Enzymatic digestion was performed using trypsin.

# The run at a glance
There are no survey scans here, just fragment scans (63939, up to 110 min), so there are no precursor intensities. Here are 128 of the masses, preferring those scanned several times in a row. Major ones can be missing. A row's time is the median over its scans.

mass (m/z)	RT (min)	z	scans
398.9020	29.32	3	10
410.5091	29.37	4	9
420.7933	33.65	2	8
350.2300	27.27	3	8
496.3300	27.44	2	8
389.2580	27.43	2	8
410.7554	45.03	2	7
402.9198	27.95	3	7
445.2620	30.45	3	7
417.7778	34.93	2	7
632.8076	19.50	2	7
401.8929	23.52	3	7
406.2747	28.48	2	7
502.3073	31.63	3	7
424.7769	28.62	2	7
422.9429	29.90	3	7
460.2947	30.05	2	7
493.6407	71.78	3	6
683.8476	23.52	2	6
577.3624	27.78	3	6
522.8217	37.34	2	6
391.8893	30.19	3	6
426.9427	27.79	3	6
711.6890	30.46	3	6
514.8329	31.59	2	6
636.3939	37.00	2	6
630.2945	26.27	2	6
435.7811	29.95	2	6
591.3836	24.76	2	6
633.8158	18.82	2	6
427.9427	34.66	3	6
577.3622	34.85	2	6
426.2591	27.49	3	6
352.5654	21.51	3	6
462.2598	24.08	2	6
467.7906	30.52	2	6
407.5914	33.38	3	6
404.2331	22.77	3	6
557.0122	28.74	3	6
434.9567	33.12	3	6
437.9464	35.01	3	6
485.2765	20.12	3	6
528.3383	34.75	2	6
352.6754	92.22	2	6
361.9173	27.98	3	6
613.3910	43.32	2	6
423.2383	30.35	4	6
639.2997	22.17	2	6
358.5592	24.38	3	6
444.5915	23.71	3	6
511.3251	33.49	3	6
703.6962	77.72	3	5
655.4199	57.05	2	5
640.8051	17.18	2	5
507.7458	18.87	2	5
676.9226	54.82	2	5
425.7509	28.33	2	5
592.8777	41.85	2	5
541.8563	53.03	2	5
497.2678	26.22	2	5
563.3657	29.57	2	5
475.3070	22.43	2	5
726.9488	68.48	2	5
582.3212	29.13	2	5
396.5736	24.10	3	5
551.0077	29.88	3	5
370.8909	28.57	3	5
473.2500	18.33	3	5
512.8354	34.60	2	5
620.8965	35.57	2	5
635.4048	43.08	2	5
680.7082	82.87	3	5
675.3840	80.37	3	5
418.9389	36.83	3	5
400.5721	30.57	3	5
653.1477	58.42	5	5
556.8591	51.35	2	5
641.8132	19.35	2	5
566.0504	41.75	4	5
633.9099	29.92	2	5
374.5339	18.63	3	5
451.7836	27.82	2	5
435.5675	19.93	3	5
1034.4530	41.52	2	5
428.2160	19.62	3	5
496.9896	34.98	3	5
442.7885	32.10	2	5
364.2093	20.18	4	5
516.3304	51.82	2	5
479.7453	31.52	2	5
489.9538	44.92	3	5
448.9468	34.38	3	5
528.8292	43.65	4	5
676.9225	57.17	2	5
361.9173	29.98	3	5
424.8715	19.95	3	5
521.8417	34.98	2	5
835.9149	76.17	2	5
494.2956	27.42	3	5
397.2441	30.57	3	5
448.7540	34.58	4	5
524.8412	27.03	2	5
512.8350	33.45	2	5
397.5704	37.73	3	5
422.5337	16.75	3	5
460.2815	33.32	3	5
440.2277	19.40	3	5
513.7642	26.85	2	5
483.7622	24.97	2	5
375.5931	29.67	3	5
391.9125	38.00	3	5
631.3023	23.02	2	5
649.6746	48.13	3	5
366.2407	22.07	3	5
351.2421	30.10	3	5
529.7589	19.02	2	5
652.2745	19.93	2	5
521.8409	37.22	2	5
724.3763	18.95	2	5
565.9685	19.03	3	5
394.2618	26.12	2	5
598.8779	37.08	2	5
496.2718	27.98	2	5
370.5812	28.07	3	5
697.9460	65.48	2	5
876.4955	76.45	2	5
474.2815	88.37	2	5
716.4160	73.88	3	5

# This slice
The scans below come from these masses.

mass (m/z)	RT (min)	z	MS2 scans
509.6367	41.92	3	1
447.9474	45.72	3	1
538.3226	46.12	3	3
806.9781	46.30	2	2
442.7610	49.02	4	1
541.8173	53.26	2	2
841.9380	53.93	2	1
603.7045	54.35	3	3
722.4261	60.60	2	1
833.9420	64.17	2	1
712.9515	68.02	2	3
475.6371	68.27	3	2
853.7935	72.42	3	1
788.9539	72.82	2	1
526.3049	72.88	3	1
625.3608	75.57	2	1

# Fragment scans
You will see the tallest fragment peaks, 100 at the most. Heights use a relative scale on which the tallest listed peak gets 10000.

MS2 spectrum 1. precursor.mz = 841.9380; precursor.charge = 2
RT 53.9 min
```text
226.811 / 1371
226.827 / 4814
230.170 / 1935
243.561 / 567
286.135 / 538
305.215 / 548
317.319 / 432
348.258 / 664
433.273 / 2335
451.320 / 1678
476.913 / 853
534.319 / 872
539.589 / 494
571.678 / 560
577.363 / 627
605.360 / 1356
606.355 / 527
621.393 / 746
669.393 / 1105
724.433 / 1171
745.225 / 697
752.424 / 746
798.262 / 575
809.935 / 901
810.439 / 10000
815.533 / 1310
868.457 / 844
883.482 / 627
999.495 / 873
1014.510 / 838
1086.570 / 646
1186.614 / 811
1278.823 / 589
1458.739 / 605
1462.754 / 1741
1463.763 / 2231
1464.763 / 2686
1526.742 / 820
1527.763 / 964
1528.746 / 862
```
Putative IDs:
1. [+304.2071]-QTAFM[+15.9949]DSMK[+304.2071], confident
Peak annotations: 451.320 [y1]; 669.393 [y3]; 433.273 [b1]; 534.319 [b2]; 605.360 [b3]; 752.424 [b4]; 1186.614 [y8-CH4SO]; 577.363 [a3]; 724.433 [a4]; 809.935 [p-CH4SO++]; 305.215 [whole tag]

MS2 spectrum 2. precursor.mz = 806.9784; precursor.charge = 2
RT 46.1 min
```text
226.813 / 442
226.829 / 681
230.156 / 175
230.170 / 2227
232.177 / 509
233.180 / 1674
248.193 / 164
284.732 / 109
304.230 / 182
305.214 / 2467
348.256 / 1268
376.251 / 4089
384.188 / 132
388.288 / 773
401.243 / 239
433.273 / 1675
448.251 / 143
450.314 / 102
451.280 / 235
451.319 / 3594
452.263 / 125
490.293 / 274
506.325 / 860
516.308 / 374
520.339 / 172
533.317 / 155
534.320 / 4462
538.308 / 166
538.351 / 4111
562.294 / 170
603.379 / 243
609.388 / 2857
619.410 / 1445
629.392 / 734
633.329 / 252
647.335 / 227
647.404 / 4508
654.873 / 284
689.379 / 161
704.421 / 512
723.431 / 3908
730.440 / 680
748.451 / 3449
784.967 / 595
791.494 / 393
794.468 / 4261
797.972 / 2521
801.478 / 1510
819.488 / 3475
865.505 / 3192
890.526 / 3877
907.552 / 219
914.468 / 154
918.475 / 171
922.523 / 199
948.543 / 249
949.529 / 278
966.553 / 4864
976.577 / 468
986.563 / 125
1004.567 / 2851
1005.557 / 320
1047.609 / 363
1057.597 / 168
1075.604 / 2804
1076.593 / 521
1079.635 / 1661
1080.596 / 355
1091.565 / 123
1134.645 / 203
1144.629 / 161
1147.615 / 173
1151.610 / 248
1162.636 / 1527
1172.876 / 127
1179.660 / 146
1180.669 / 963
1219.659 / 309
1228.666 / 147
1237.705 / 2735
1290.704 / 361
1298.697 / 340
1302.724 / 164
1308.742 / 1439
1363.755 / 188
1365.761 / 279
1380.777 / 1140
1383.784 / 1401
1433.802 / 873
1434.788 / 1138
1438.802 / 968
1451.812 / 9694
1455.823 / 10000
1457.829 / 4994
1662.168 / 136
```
Putative IDs:
1. [+304.2071]-AGTITAANASK[+304.2071], confident
Peak annotations: 451.319 [y1]; 538.351 [y2]; 609.388 [y3]; 723.431 [y4]; 794.468 [y5]; 865.505 [y6]; 966.553 [y7]; 1079.635 [y8]; 1237.705 [y10]; 376.251 [b1]; 433.273 [b2]; 534.320 [b3]; 647.404 [b4]; 748.451 [b5]; 819.488 [b6]; 890.526 [b7]; 1004.567 [b8]; 1075.604 [b9]; 1162.636 [b10]; 520.339 [y2-H2O]; 948.543 [y7-H2O]; 949.529 [y7-NH3]; 516.308 [b3-H2O]; 629.392 [b4-H2O]; 730.440 [b5-H2O]; 801.478 [b6-H2O]; 986.563 [b8-H2O]; 1057.597 [b9-H2O]; 1144.629 [b10-H2O]; 348.256 [a1]; 506.325 [a3]; 619.410 [a4]; 791.494 [a6]; 976.577 [a8]; 1047.609 [a9]; 1134.645 [a10]; 797.972 [p-H2O++]; 305.214 [whole tag]

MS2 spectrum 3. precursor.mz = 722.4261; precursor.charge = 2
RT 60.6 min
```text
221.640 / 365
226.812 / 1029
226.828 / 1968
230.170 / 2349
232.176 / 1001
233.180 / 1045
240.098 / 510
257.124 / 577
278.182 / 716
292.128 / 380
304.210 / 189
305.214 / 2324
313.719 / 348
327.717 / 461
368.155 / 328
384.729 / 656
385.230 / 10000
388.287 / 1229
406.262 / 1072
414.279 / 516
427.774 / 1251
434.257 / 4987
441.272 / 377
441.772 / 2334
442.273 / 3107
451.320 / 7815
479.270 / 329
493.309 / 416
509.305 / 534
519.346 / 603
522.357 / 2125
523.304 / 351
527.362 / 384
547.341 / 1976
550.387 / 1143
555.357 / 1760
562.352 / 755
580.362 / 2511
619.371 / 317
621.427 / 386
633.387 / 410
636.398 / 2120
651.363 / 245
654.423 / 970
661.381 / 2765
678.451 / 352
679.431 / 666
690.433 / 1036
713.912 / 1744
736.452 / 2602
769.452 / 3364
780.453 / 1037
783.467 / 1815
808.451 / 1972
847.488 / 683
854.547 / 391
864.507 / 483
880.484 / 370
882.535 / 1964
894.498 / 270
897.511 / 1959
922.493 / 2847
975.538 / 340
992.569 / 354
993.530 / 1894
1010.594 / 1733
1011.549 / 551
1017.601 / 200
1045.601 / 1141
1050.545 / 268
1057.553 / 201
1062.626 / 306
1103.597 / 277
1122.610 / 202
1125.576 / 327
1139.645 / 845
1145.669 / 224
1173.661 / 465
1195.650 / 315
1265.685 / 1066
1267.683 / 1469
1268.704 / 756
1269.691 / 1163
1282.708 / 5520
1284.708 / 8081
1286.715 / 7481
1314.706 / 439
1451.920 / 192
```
Putative IDs:
1. [+304.2071]-ELNFNAK[+304.2071], confident
Peak annotations: 451.320 [y1]; 522.357 [y2]; 636.398 [y3]; 783.467 [y4]; 897.511 [y5]; 1010.594 [y6]; 434.257 [b1]; 547.341 [b2]; 661.381 [b3]; 808.451 [b4]; 922.493 [b5]; 993.530 [b6]; 619.371 [y3-NH3]; 880.484 [y5-NH3]; 406.262 [a1]; 519.346 [a2]; 633.387 [a3]; 780.453 [a4]; 894.498 [a5]; 713.912 [p-NH3++]; 305.214 [whole tag]
Likely also present: [+304.2071]-HLVDLYQQQGVEK[+304.2071] [z=3] - 555.357 [b2]; 580.362 [y2]; 654.423 [b3]; 679.431 [y3]; 736.452 [y4]; 769.452 [b4]; 864.507 [y5]; 882.535 [b5]; 992.569 [y6]; 1045.601 [b6]; 1173.661 [b7]

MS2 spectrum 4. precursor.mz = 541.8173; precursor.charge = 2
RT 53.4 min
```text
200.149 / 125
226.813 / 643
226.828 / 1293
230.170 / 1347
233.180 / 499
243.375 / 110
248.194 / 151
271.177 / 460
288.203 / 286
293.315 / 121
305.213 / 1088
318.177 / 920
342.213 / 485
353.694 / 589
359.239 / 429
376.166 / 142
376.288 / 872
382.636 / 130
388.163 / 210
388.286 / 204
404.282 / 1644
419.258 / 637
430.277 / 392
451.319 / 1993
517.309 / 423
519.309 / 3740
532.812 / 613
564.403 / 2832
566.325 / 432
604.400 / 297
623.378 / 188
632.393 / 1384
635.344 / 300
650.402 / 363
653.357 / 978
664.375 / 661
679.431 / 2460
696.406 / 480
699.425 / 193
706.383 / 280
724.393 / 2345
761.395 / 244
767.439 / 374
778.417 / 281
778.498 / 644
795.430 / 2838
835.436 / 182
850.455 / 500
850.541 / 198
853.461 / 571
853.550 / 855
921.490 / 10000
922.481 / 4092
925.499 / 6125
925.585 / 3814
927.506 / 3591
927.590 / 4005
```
Putative IDs:
1. [+304.2071]-NFSAALR, confident
Peak annotations: 288.203 [y2]; 359.239 [y3]; 430.277 [y4]; 517.309 [y5]; 664.375 [y6]; 419.258 [b1]; 566.325 [b2]; 653.357 [b3]; 724.393 [b4]; 795.430 [b5]; 271.177 [y2-NH3]; 342.213 [y3-NH3]; 635.344 [b3-H2O]; 706.383 [b4-H2O]; 767.439 [a5]; 532.812 [p-H2O++]; 305.213 [whole tag]

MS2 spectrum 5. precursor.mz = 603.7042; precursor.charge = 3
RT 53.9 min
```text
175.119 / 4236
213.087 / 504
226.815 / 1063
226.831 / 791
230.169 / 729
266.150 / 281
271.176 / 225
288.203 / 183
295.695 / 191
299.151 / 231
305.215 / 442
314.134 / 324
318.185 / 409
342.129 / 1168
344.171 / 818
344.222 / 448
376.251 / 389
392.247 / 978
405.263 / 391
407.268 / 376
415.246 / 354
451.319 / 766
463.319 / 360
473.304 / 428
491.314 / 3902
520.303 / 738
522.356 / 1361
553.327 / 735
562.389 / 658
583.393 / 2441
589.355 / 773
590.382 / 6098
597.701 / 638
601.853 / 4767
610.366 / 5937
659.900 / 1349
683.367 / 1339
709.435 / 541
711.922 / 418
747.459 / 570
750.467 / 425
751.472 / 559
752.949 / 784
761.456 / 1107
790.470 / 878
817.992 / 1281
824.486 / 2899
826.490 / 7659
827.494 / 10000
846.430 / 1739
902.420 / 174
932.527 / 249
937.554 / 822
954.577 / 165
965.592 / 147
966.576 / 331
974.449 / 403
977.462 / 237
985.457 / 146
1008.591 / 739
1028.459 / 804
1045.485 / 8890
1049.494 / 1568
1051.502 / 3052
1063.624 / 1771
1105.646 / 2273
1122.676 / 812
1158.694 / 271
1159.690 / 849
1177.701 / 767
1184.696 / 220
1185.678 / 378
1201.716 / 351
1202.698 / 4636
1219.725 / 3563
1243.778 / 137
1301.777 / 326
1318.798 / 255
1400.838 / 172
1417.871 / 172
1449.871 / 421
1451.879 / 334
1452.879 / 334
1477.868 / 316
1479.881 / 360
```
Putative IDs:
1. [+304.2071]-SVVPPATNRPVVLR, confident
Peak annotations: 175.119 [y1]; 288.203 [y2]; 583.393 [y5]; 954.577 [y8]; 1122.676 [y10]; 1219.725 [y11]; 610.366 [y11++]; 1318.798 [y12]; 659.900 [y12++]; 1417.871 [y13]; 709.435 [y13++]; 392.247 [b1]; 491.314 [b2]; 590.382 [b3]; 711.922 [b11++]; 761.456 [b12++]; 817.992 [b13++]; 271.176 [y2-NH3]; 937.554 [y8-NH3]; 1008.591 [y9-NH3]; 1105.646 [y10-NH3]; 553.327 [y10-NH3++]; 1201.716 [y11-H2O]; 1202.698 [y11-NH3]; 601.853 [y11-NH3++]; 1301.777 [y12-NH3]; 1400.838 [y13-NH3]; 473.304 [b2-H2O]; 752.949 [b12-NH3++]; 463.319 [a2]; 562.389 [a3]; 597.701 [p-H2O+++]; 266.150 [int(PPA)]; 305.215 [whole tag]

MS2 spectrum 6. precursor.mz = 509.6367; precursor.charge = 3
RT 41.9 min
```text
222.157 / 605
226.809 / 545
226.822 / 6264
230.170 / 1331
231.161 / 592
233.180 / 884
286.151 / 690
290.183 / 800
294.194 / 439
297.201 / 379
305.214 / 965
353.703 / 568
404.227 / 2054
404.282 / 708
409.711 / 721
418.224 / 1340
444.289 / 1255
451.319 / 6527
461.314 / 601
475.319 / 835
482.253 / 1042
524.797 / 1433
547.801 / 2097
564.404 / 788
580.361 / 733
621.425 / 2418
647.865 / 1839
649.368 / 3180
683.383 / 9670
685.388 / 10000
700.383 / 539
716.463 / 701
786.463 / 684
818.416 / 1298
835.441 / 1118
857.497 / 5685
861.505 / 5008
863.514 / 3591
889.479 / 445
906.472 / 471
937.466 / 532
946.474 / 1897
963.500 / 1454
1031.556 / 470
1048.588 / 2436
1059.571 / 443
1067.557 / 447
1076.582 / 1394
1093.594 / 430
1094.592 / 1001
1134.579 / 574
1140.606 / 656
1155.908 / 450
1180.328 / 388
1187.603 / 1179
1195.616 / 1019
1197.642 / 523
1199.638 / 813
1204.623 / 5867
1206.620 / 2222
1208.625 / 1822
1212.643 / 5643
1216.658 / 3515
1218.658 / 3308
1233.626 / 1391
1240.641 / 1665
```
Putative IDs:
1. [+304.2071]-RMNEAGIK[+304.2071], confident
Peak annotations: 451.319 [y1]; 564.404 [y2]; 621.425 [y3]; 461.314 [b1]; 231.161 [b1++]; 353.703 [b3++]; 835.441 [b4]; 418.224 [b4++]; 906.472 [b5]; 963.500 [b6]; 482.253 [b6++]; 1076.582 [b7]; 524.797 [y7-H2O++]; 818.416 [b4-NH3]; 409.711 [b4-NH3++]; 946.474 [b6-NH3]; 1048.588 [a7]; 305.214 [whole tag]

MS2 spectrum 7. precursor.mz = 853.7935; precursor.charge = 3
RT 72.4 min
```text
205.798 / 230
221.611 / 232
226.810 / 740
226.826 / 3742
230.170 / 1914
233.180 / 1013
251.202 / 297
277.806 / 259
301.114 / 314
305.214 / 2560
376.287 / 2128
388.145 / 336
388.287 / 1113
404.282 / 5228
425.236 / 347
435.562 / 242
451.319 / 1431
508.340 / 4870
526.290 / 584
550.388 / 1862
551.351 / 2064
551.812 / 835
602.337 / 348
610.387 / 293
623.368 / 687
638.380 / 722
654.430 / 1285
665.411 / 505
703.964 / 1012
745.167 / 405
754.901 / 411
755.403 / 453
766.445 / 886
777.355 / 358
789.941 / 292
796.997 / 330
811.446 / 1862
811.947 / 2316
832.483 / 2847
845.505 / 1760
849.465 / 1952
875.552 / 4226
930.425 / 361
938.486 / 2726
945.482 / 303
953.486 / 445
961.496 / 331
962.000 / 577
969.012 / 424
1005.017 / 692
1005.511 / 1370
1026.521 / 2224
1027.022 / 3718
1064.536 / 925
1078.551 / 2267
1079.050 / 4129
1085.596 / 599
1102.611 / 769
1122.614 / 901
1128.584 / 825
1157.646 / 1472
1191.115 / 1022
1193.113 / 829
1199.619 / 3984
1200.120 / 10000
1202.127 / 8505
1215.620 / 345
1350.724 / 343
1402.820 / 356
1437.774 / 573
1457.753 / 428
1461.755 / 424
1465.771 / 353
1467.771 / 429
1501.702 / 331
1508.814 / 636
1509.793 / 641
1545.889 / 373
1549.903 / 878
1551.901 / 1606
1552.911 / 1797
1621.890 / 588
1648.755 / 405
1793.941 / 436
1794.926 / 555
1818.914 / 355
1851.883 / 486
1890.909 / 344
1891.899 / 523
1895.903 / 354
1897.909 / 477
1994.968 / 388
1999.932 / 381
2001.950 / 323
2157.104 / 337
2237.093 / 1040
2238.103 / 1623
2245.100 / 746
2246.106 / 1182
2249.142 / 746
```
Putative IDs:
1. [+304.2071]-VFSQGDIASFTPRPEDGK[+304.2071], confident
Peak annotations: 451.319 [y1]; 508.340 [y2]; 623.368 [y3]; 849.465 [y5]; 425.236 [y5++]; 1102.611 [y7]; 551.812 [y7++]; 602.337 [y8++]; 1350.724 [y9]; 1437.774 [y10]; 1508.814 [y11]; 754.901 [y11++]; 1621.890 [y12]; 811.446 [y12++]; 1793.941 [y14]; 961.496 [y15++]; 1005.017 [y16++]; 1078.551 [y17++]; 404.282 [b1]; 551.351 [b2]; 638.380 [b3]; 766.445 [b4]; 938.486 [b6]; 1122.614 [b8]; 1457.753 [b11]; 969.012 [b15++]; 1026.521 [b16++]; 1085.596 [y7-NH3]; 376.287 [a1]; 610.387 [a3]; 301.114 [int(QGD)]; 388.145 [int(SQGD)]; 305.214 [whole tag]; 755.403 [y11++ isotope]; 811.947 [y12++ isotope]; 962.000 [y15++ isotope]; 1005.511 [y16++ isotope]; 1027.022 [b16++ isotope]; 1079.050 [y17++ isotope]

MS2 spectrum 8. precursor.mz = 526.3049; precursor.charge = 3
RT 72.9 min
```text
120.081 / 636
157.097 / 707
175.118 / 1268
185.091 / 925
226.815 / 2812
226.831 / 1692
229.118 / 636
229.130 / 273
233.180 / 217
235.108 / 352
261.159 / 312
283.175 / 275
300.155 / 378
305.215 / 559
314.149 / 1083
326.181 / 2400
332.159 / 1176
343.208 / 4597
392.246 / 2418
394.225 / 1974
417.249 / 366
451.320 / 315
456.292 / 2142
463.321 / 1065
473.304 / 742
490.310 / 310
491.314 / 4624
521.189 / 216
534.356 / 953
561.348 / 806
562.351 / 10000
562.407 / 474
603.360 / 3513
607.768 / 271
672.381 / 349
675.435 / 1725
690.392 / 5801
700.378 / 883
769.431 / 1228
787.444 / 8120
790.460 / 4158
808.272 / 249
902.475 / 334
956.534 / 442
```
Putative IDs:
1. [+304.2071]-SVALDPSFIPAR, confident
Peak annotations: 175.118 [y1]; 343.208 [y3]; 456.292 [y4]; 603.360 [y5]; 690.392 [y6]; 787.444 [y7]; 394.225 [y7++]; 902.475 [y8]; 392.246 [b1]; 491.314 [b2]; 562.351 [b3]; 675.435 [b4]; 790.460 [b5]; 229.130 [y2-NH3]; 326.181 [y3-NH3]; 672.381 [y6-H2O]; 769.431 [y7-H2O]; 473.304 [b2-H2O]; 956.534 [b7-H2O]; 463.321 [a2]; 534.356 [a3]; 157.097 [int(PS-CO)]; 185.091 [int(PS)]; 229.118 [int(LD)]; 235.108 [int(SF)]; 261.159 [int(FI)]; 300.155 [int(ALD)]; 314.149 [int(PSF-H2O)]; 332.159 [int(PSF)]; 120.081 [immonium F]; 305.215 [whole tag]

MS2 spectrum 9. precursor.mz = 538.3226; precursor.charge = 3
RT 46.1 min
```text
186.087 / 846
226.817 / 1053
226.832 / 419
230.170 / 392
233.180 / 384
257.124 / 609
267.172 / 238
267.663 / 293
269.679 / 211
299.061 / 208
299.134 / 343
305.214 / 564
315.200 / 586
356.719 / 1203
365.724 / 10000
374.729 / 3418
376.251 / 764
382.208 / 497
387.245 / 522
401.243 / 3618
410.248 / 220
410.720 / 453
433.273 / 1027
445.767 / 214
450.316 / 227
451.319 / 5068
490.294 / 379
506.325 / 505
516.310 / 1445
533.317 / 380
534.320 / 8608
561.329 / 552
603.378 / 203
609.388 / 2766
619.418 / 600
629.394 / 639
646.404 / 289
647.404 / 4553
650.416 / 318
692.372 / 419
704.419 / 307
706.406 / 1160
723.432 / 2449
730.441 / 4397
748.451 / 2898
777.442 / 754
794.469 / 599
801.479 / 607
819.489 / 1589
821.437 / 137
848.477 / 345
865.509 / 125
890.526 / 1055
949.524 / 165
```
The same neutral mass as scan 2, at another charge and at about the same time. Shared peaks include that scan's b5, b6, b7, y1, y3, y4, y5 and y6.
Putative IDs:
1. [+304.2071]-AGTITAANASK[+304.2071], confident
Peak annotations: 451.319 [y1]; 269.679 [y2++]; 609.388 [y3]; 723.432 [y4]; 794.469 [y5]; 865.509 [y6]; 376.251 [b1]; 433.273 [b2]; 534.320 [b3]; 647.404 [b4]; 748.451 [b5]; 819.489 [b6]; 890.526 [b7]; 706.406 [y4-NH3]; 777.442 [y5-NH3]; 848.477 [y6-NH3]; 949.524 [y7-NH3]; 516.310 [b3-H2O]; 629.394 [b4-H2O]; 730.441 [b5-H2O]; 801.479 [b6-H2O]; 506.325 [a3]; 186.087 [int(AN)]; 257.124 [int(AAN)]; 305.214 [whole tag]

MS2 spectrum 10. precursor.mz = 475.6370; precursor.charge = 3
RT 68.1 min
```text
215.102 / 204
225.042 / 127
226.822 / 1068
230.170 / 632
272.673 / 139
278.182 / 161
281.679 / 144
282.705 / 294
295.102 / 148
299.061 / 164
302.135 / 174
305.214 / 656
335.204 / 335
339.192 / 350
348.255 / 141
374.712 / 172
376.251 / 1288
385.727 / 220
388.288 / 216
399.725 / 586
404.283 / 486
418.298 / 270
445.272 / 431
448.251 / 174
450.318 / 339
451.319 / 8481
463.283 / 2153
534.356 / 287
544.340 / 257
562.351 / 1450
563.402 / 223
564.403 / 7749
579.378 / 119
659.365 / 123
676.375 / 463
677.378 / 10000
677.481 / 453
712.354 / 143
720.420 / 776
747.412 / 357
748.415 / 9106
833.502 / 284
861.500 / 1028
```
Putative IDs:
1. [+304.2071]-ASVDAILK[+304.2071], confident
Peak annotations: 451.319 [y1]; 564.403 [y2]; 282.705 [y2++]; 677.481 [y3]; 376.251 [b1]; 463.283 [b2]; 562.351 [b3]; 677.378 [b4]; 748.415 [b5]; 861.500 [b6]; 445.272 [b2-H2O]; 544.340 [b3-H2O]; 659.365 [b4-H2O]; 348.255 [a1]; 534.356 [a3]; 720.420 [a5]; 833.502 [a6]; 215.102 [int(VD)]; 302.135 [int(SVD)]; 305.214 [whole tag]

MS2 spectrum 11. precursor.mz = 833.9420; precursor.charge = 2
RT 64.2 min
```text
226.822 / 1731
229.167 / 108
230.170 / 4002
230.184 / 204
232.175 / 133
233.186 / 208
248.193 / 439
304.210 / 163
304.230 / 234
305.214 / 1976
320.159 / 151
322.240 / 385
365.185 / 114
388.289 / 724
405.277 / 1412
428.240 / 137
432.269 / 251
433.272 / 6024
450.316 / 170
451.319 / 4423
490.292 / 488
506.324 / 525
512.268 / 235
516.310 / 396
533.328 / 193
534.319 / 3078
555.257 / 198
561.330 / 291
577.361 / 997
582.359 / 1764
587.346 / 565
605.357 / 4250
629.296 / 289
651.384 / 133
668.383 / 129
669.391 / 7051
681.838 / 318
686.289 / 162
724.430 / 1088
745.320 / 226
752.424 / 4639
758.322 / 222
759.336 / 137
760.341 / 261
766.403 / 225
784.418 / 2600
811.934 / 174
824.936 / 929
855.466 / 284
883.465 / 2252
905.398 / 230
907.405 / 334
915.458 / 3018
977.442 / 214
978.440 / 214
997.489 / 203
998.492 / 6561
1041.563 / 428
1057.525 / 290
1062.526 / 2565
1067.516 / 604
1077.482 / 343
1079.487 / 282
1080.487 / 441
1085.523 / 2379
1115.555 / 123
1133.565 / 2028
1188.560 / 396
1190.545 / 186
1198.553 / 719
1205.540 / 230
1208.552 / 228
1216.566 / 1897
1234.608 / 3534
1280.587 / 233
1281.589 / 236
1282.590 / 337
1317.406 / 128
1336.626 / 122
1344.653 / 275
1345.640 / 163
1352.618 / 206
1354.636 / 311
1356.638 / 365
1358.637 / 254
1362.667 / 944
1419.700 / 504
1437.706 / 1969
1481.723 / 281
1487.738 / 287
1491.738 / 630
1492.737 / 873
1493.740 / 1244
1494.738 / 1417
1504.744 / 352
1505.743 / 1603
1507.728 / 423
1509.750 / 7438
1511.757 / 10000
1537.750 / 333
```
Against scan 1, the neutral mass is about 15.99 Da lighter. Shared peaks include that scan's b1, b2, b3, b4, y1 and y3.
Putative IDs:
1. [+304.2071]-QTAFMDSMK[+304.2071], confident
Peak annotations: 451.319 [y1]; 582.359 [y2]; 669.391 [y3]; 784.418 [y4]; 915.458 [y5]; 1062.526 [y6]; 1133.565 [y7]; 1234.608 [y8]; 433.272 [b1]; 534.319 [b2]; 605.357 [b3]; 752.424 [b4]; 883.465 [b5]; 998.492 [b6]; 1085.523 [b7]; 1216.566 [b8]; 651.384 [y3-H2O]; 766.403 [y4-H2O]; 1115.555 [y7-H2O]; 516.310 [b2-H2O]; 587.346 [b3-H2O]; 1067.516 [b7-H2O]; 1198.553 [b8-H2O]; 405.277 [a1]; 506.324 [a2]; 577.361 [a3]; 724.430 [a4]; 855.466 [a5]; 1057.525 [a7]; 824.936 [p-H2O++]; 320.159 [int(TAF)]; 305.214 [whole tag]

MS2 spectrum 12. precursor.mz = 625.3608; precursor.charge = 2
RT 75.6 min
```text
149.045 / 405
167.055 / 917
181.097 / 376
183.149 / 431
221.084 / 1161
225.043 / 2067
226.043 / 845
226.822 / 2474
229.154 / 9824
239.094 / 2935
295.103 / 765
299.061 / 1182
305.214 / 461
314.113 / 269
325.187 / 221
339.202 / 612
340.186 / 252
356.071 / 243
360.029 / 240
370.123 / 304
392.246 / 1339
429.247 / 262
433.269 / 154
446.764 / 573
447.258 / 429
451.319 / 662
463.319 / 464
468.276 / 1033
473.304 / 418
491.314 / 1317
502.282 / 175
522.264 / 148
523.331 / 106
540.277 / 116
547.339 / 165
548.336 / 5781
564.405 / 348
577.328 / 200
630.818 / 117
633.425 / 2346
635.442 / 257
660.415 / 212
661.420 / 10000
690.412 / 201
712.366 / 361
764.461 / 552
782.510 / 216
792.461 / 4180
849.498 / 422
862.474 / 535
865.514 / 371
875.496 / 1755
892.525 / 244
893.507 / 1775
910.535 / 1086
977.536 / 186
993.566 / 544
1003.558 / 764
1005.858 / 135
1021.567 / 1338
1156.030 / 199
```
Putative IDs:
1. [+304.2071]-SVGLMTQPI, confident
Peak annotations: 229.154 [y2]; 392.246 [b1]; 491.314 [b2]; 548.336 [b3]; 661.420 [b4]; 792.461 [b5]; 893.507 [b6]; 1021.567 [b7]; 339.202 [y3-H2O]; 340.186 [y3-NH3]; 473.304 [b2-H2O]; 875.496 [b6-H2O]; 1003.558 [b7-H2O]; 463.319 [a2]; 633.425 [a4]; 764.461 [a5]; 865.514 [a6]; 993.566 [a7]; 305.214 [whole tag]

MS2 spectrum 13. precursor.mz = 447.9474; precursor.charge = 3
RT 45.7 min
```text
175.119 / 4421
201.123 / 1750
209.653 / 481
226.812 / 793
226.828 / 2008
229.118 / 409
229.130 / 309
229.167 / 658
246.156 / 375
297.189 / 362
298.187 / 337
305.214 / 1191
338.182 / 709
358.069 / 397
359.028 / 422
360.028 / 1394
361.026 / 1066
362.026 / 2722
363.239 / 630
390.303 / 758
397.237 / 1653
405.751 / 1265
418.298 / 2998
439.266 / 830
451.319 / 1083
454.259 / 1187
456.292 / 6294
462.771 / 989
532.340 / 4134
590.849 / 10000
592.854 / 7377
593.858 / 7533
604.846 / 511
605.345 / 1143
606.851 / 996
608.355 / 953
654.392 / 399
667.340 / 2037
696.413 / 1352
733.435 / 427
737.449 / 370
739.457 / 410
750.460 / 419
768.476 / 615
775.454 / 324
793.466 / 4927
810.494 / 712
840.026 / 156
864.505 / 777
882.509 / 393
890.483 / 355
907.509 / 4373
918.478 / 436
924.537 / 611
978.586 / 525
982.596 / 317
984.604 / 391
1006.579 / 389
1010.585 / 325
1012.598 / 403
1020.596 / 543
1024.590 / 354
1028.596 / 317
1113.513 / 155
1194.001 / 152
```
Putative IDs:
1. [+304.2071]-INPTRPLAR, confident
Peak annotations: 175.119 [y1]; 246.156 [y2]; 456.292 [y4]; 810.494 [y7]; 405.751 [y7++]; 924.537 [y8]; 462.771 [y8++]; 418.298 [b1]; 532.340 [b2]; 229.130 [y2-NH3]; 439.266 [y4-NH3]; 298.187 [y5-NH3++]; 696.413 [y6-NH3]; 793.466 [y7-NH3]; 397.237 [y7-NH3++]; 907.509 [y8-NH3]; 454.259 [y8-NH3++]; 390.303 [a1]; 305.214 [whole tag]

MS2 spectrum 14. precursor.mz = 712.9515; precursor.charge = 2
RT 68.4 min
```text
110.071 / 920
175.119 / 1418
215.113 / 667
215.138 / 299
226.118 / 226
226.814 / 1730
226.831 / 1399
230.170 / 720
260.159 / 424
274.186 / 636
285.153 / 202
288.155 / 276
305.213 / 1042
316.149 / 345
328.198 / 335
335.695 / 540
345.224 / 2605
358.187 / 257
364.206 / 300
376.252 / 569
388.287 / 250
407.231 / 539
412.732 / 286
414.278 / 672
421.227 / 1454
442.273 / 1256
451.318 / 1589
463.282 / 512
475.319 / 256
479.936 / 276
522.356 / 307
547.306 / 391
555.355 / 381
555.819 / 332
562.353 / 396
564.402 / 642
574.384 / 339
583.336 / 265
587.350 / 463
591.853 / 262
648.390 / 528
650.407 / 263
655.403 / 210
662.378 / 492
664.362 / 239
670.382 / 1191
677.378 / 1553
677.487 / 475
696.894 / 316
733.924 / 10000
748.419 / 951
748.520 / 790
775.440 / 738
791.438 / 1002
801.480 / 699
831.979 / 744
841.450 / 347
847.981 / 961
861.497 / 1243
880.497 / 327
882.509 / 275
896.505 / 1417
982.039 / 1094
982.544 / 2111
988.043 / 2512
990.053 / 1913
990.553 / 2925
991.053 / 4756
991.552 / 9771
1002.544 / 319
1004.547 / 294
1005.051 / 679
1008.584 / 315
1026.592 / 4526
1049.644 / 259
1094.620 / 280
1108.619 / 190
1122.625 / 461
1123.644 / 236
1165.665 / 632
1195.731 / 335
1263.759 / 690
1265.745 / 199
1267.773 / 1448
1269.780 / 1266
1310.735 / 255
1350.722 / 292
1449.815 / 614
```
Same neutral mass as scan 10, at another charge and at about the same time. Recurring here: scan 10's b2, b3, b4, b5, b6, y1, y2 and y3.
Putative IDs:
1. [+304.2071]-ASVDAILK[+304.2071], probable
Peak annotations: 451.318 [y1]; 564.402 [y2]; 677.487 [y3]; 748.520 [y4]; 1049.644 [y7]; 376.252 [b1]; 463.282 [b2]; 562.353 [b3]; 677.378 [b4]; 748.419 [b5]; 861.497 [b6]; 305.213 [whole tag]
Likely also present: [+304.2071]-HLDGNIRPQTILELGR [z=3] - 175.119 [y1]; 345.224 [y3]; 555.355 [b2]; 587.350 [y5]; 670.382 [b3]; 801.480 [y7]; 841.450 [b5]; 1026.592 [y9]

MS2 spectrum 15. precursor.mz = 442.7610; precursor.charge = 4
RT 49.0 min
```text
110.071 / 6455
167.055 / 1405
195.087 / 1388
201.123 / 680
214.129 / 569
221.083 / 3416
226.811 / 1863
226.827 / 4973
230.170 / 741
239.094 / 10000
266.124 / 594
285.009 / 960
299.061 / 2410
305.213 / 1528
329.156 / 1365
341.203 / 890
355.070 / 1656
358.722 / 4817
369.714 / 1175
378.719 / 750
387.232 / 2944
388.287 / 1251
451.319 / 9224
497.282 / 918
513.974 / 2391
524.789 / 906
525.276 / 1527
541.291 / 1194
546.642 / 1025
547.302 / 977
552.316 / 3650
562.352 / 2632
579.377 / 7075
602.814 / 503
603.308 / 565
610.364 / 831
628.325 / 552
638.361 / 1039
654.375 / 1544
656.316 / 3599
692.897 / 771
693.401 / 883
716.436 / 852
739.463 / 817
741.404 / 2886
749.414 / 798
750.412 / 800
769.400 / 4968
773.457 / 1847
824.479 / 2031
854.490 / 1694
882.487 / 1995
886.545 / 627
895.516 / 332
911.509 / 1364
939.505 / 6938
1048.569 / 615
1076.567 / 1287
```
Putative IDs:
1. LDGRPVMIIGHQK[+304.2071], confident
Peak annotations: 451.319 [y1]; 579.377 [y2]; 716.436 [y3]; 358.722 [y3++]; 773.457 [y4]; 387.232 [y4++]; 886.545 [y5]; 513.974 [y11+++]; 552.316 [y12+++]; 638.361 [b6]; 769.400 [b7]; 882.487 [b8]; 562.352 [y2-NH3]; 378.719 [y4-NH3++]; 201.123 [a2]; 610.364 [a6]; 741.404 [a7]; 854.490 [a8]; 195.087 [int(GH)]; 214.129 [int(GR)]; 266.124 [int(HQ)]; 329.156 [int(DGR)]; 110.071 [immonium H]; 305.213 [whole tag]

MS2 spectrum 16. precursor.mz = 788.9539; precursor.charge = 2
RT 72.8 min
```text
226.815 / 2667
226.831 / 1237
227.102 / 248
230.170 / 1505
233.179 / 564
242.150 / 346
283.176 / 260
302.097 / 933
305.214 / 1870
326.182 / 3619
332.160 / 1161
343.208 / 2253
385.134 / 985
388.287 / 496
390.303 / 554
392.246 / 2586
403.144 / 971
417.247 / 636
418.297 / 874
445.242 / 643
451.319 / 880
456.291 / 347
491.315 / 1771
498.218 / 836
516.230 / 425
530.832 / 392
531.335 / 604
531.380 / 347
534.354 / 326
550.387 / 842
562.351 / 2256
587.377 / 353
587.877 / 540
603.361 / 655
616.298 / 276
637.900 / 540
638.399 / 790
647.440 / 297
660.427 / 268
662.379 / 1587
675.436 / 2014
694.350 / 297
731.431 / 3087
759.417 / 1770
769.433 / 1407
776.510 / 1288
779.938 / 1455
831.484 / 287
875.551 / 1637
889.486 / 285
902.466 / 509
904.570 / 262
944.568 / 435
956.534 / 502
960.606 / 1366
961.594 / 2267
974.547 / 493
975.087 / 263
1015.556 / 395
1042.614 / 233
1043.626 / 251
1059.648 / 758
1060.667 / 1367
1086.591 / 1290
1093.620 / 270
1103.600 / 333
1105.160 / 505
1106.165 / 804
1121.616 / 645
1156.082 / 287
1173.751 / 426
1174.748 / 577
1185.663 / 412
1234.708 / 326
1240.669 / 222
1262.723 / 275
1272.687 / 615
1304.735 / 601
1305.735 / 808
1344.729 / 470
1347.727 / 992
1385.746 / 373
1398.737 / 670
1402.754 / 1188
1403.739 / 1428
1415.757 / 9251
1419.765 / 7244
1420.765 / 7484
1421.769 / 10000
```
The same neutral mass as scan 8, in a different charge state and at about the same time. Shared peaks include scan 8's b1, b2, b3, b4, y3, y4, y5 and y8.
Putative IDs:
1. [+304.2071]-SVALDPSFIPAR, confident
Peak annotations: 343.208 [y3]; 456.291 [y4]; 603.361 [y5]; 902.466 [y8]; 1015.556 [y9]; 1086.591 [y10]; 1185.663 [y11]; 392.246 [b1]; 491.315 [b2]; 562.351 [b3]; 675.436 [b4]; 974.547 [b7]; 1121.616 [b8]; 1234.708 [b9]; 326.182 [y3-NH3]; 769.433 [y7-H2O]; 956.534 [b7-H2O]; 1103.600 [b8-H2O]; 534.354 [a3]; 647.440 [a4]; 1093.620 [a8]; 332.160 [int(PSF)]; 445.242 [int(PSFI)]; 305.214 [whole tag]

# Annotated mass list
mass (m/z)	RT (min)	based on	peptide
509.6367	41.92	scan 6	[+304.2071]-RMNEAGIK[+304.2071]
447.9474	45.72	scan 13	[+304.2071]-INPTRPLAR
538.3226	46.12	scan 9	[+304.2071]-AGTITAANASK[+304.2071]
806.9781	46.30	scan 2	[+304.2071]-AGTITAANASK[+304.2071]
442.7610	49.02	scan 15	LDGRPVMIIGHQK[+304.2071]
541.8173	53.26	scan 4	[+304.2071]-NFSAALR
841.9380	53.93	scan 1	[+304.2071]-QTAFM[+15.9949]DSMK[+304.2071]
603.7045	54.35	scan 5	[+304.2071]-SVVPPATNRPVVLR
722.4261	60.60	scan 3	[+304.2071]-ELNFNAK[+304.2071]
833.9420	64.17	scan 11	[+304.2071]-QTAFMDSMK[+304.2071]
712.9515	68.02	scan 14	[+304.2071]-ASVDAILK[+304.2071]
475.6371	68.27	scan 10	[+304.2071]-ASVDAILK[+304.2071]
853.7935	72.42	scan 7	[+304.2071]-VFSQGDIASFTPRPEDGK[+304.2071]
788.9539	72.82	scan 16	[+304.2071]-SVALDPSFIPAR
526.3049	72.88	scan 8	[+304.2071]-SVALDPSFIPAR
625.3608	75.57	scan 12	[+304.2071]-SVGLMTQPI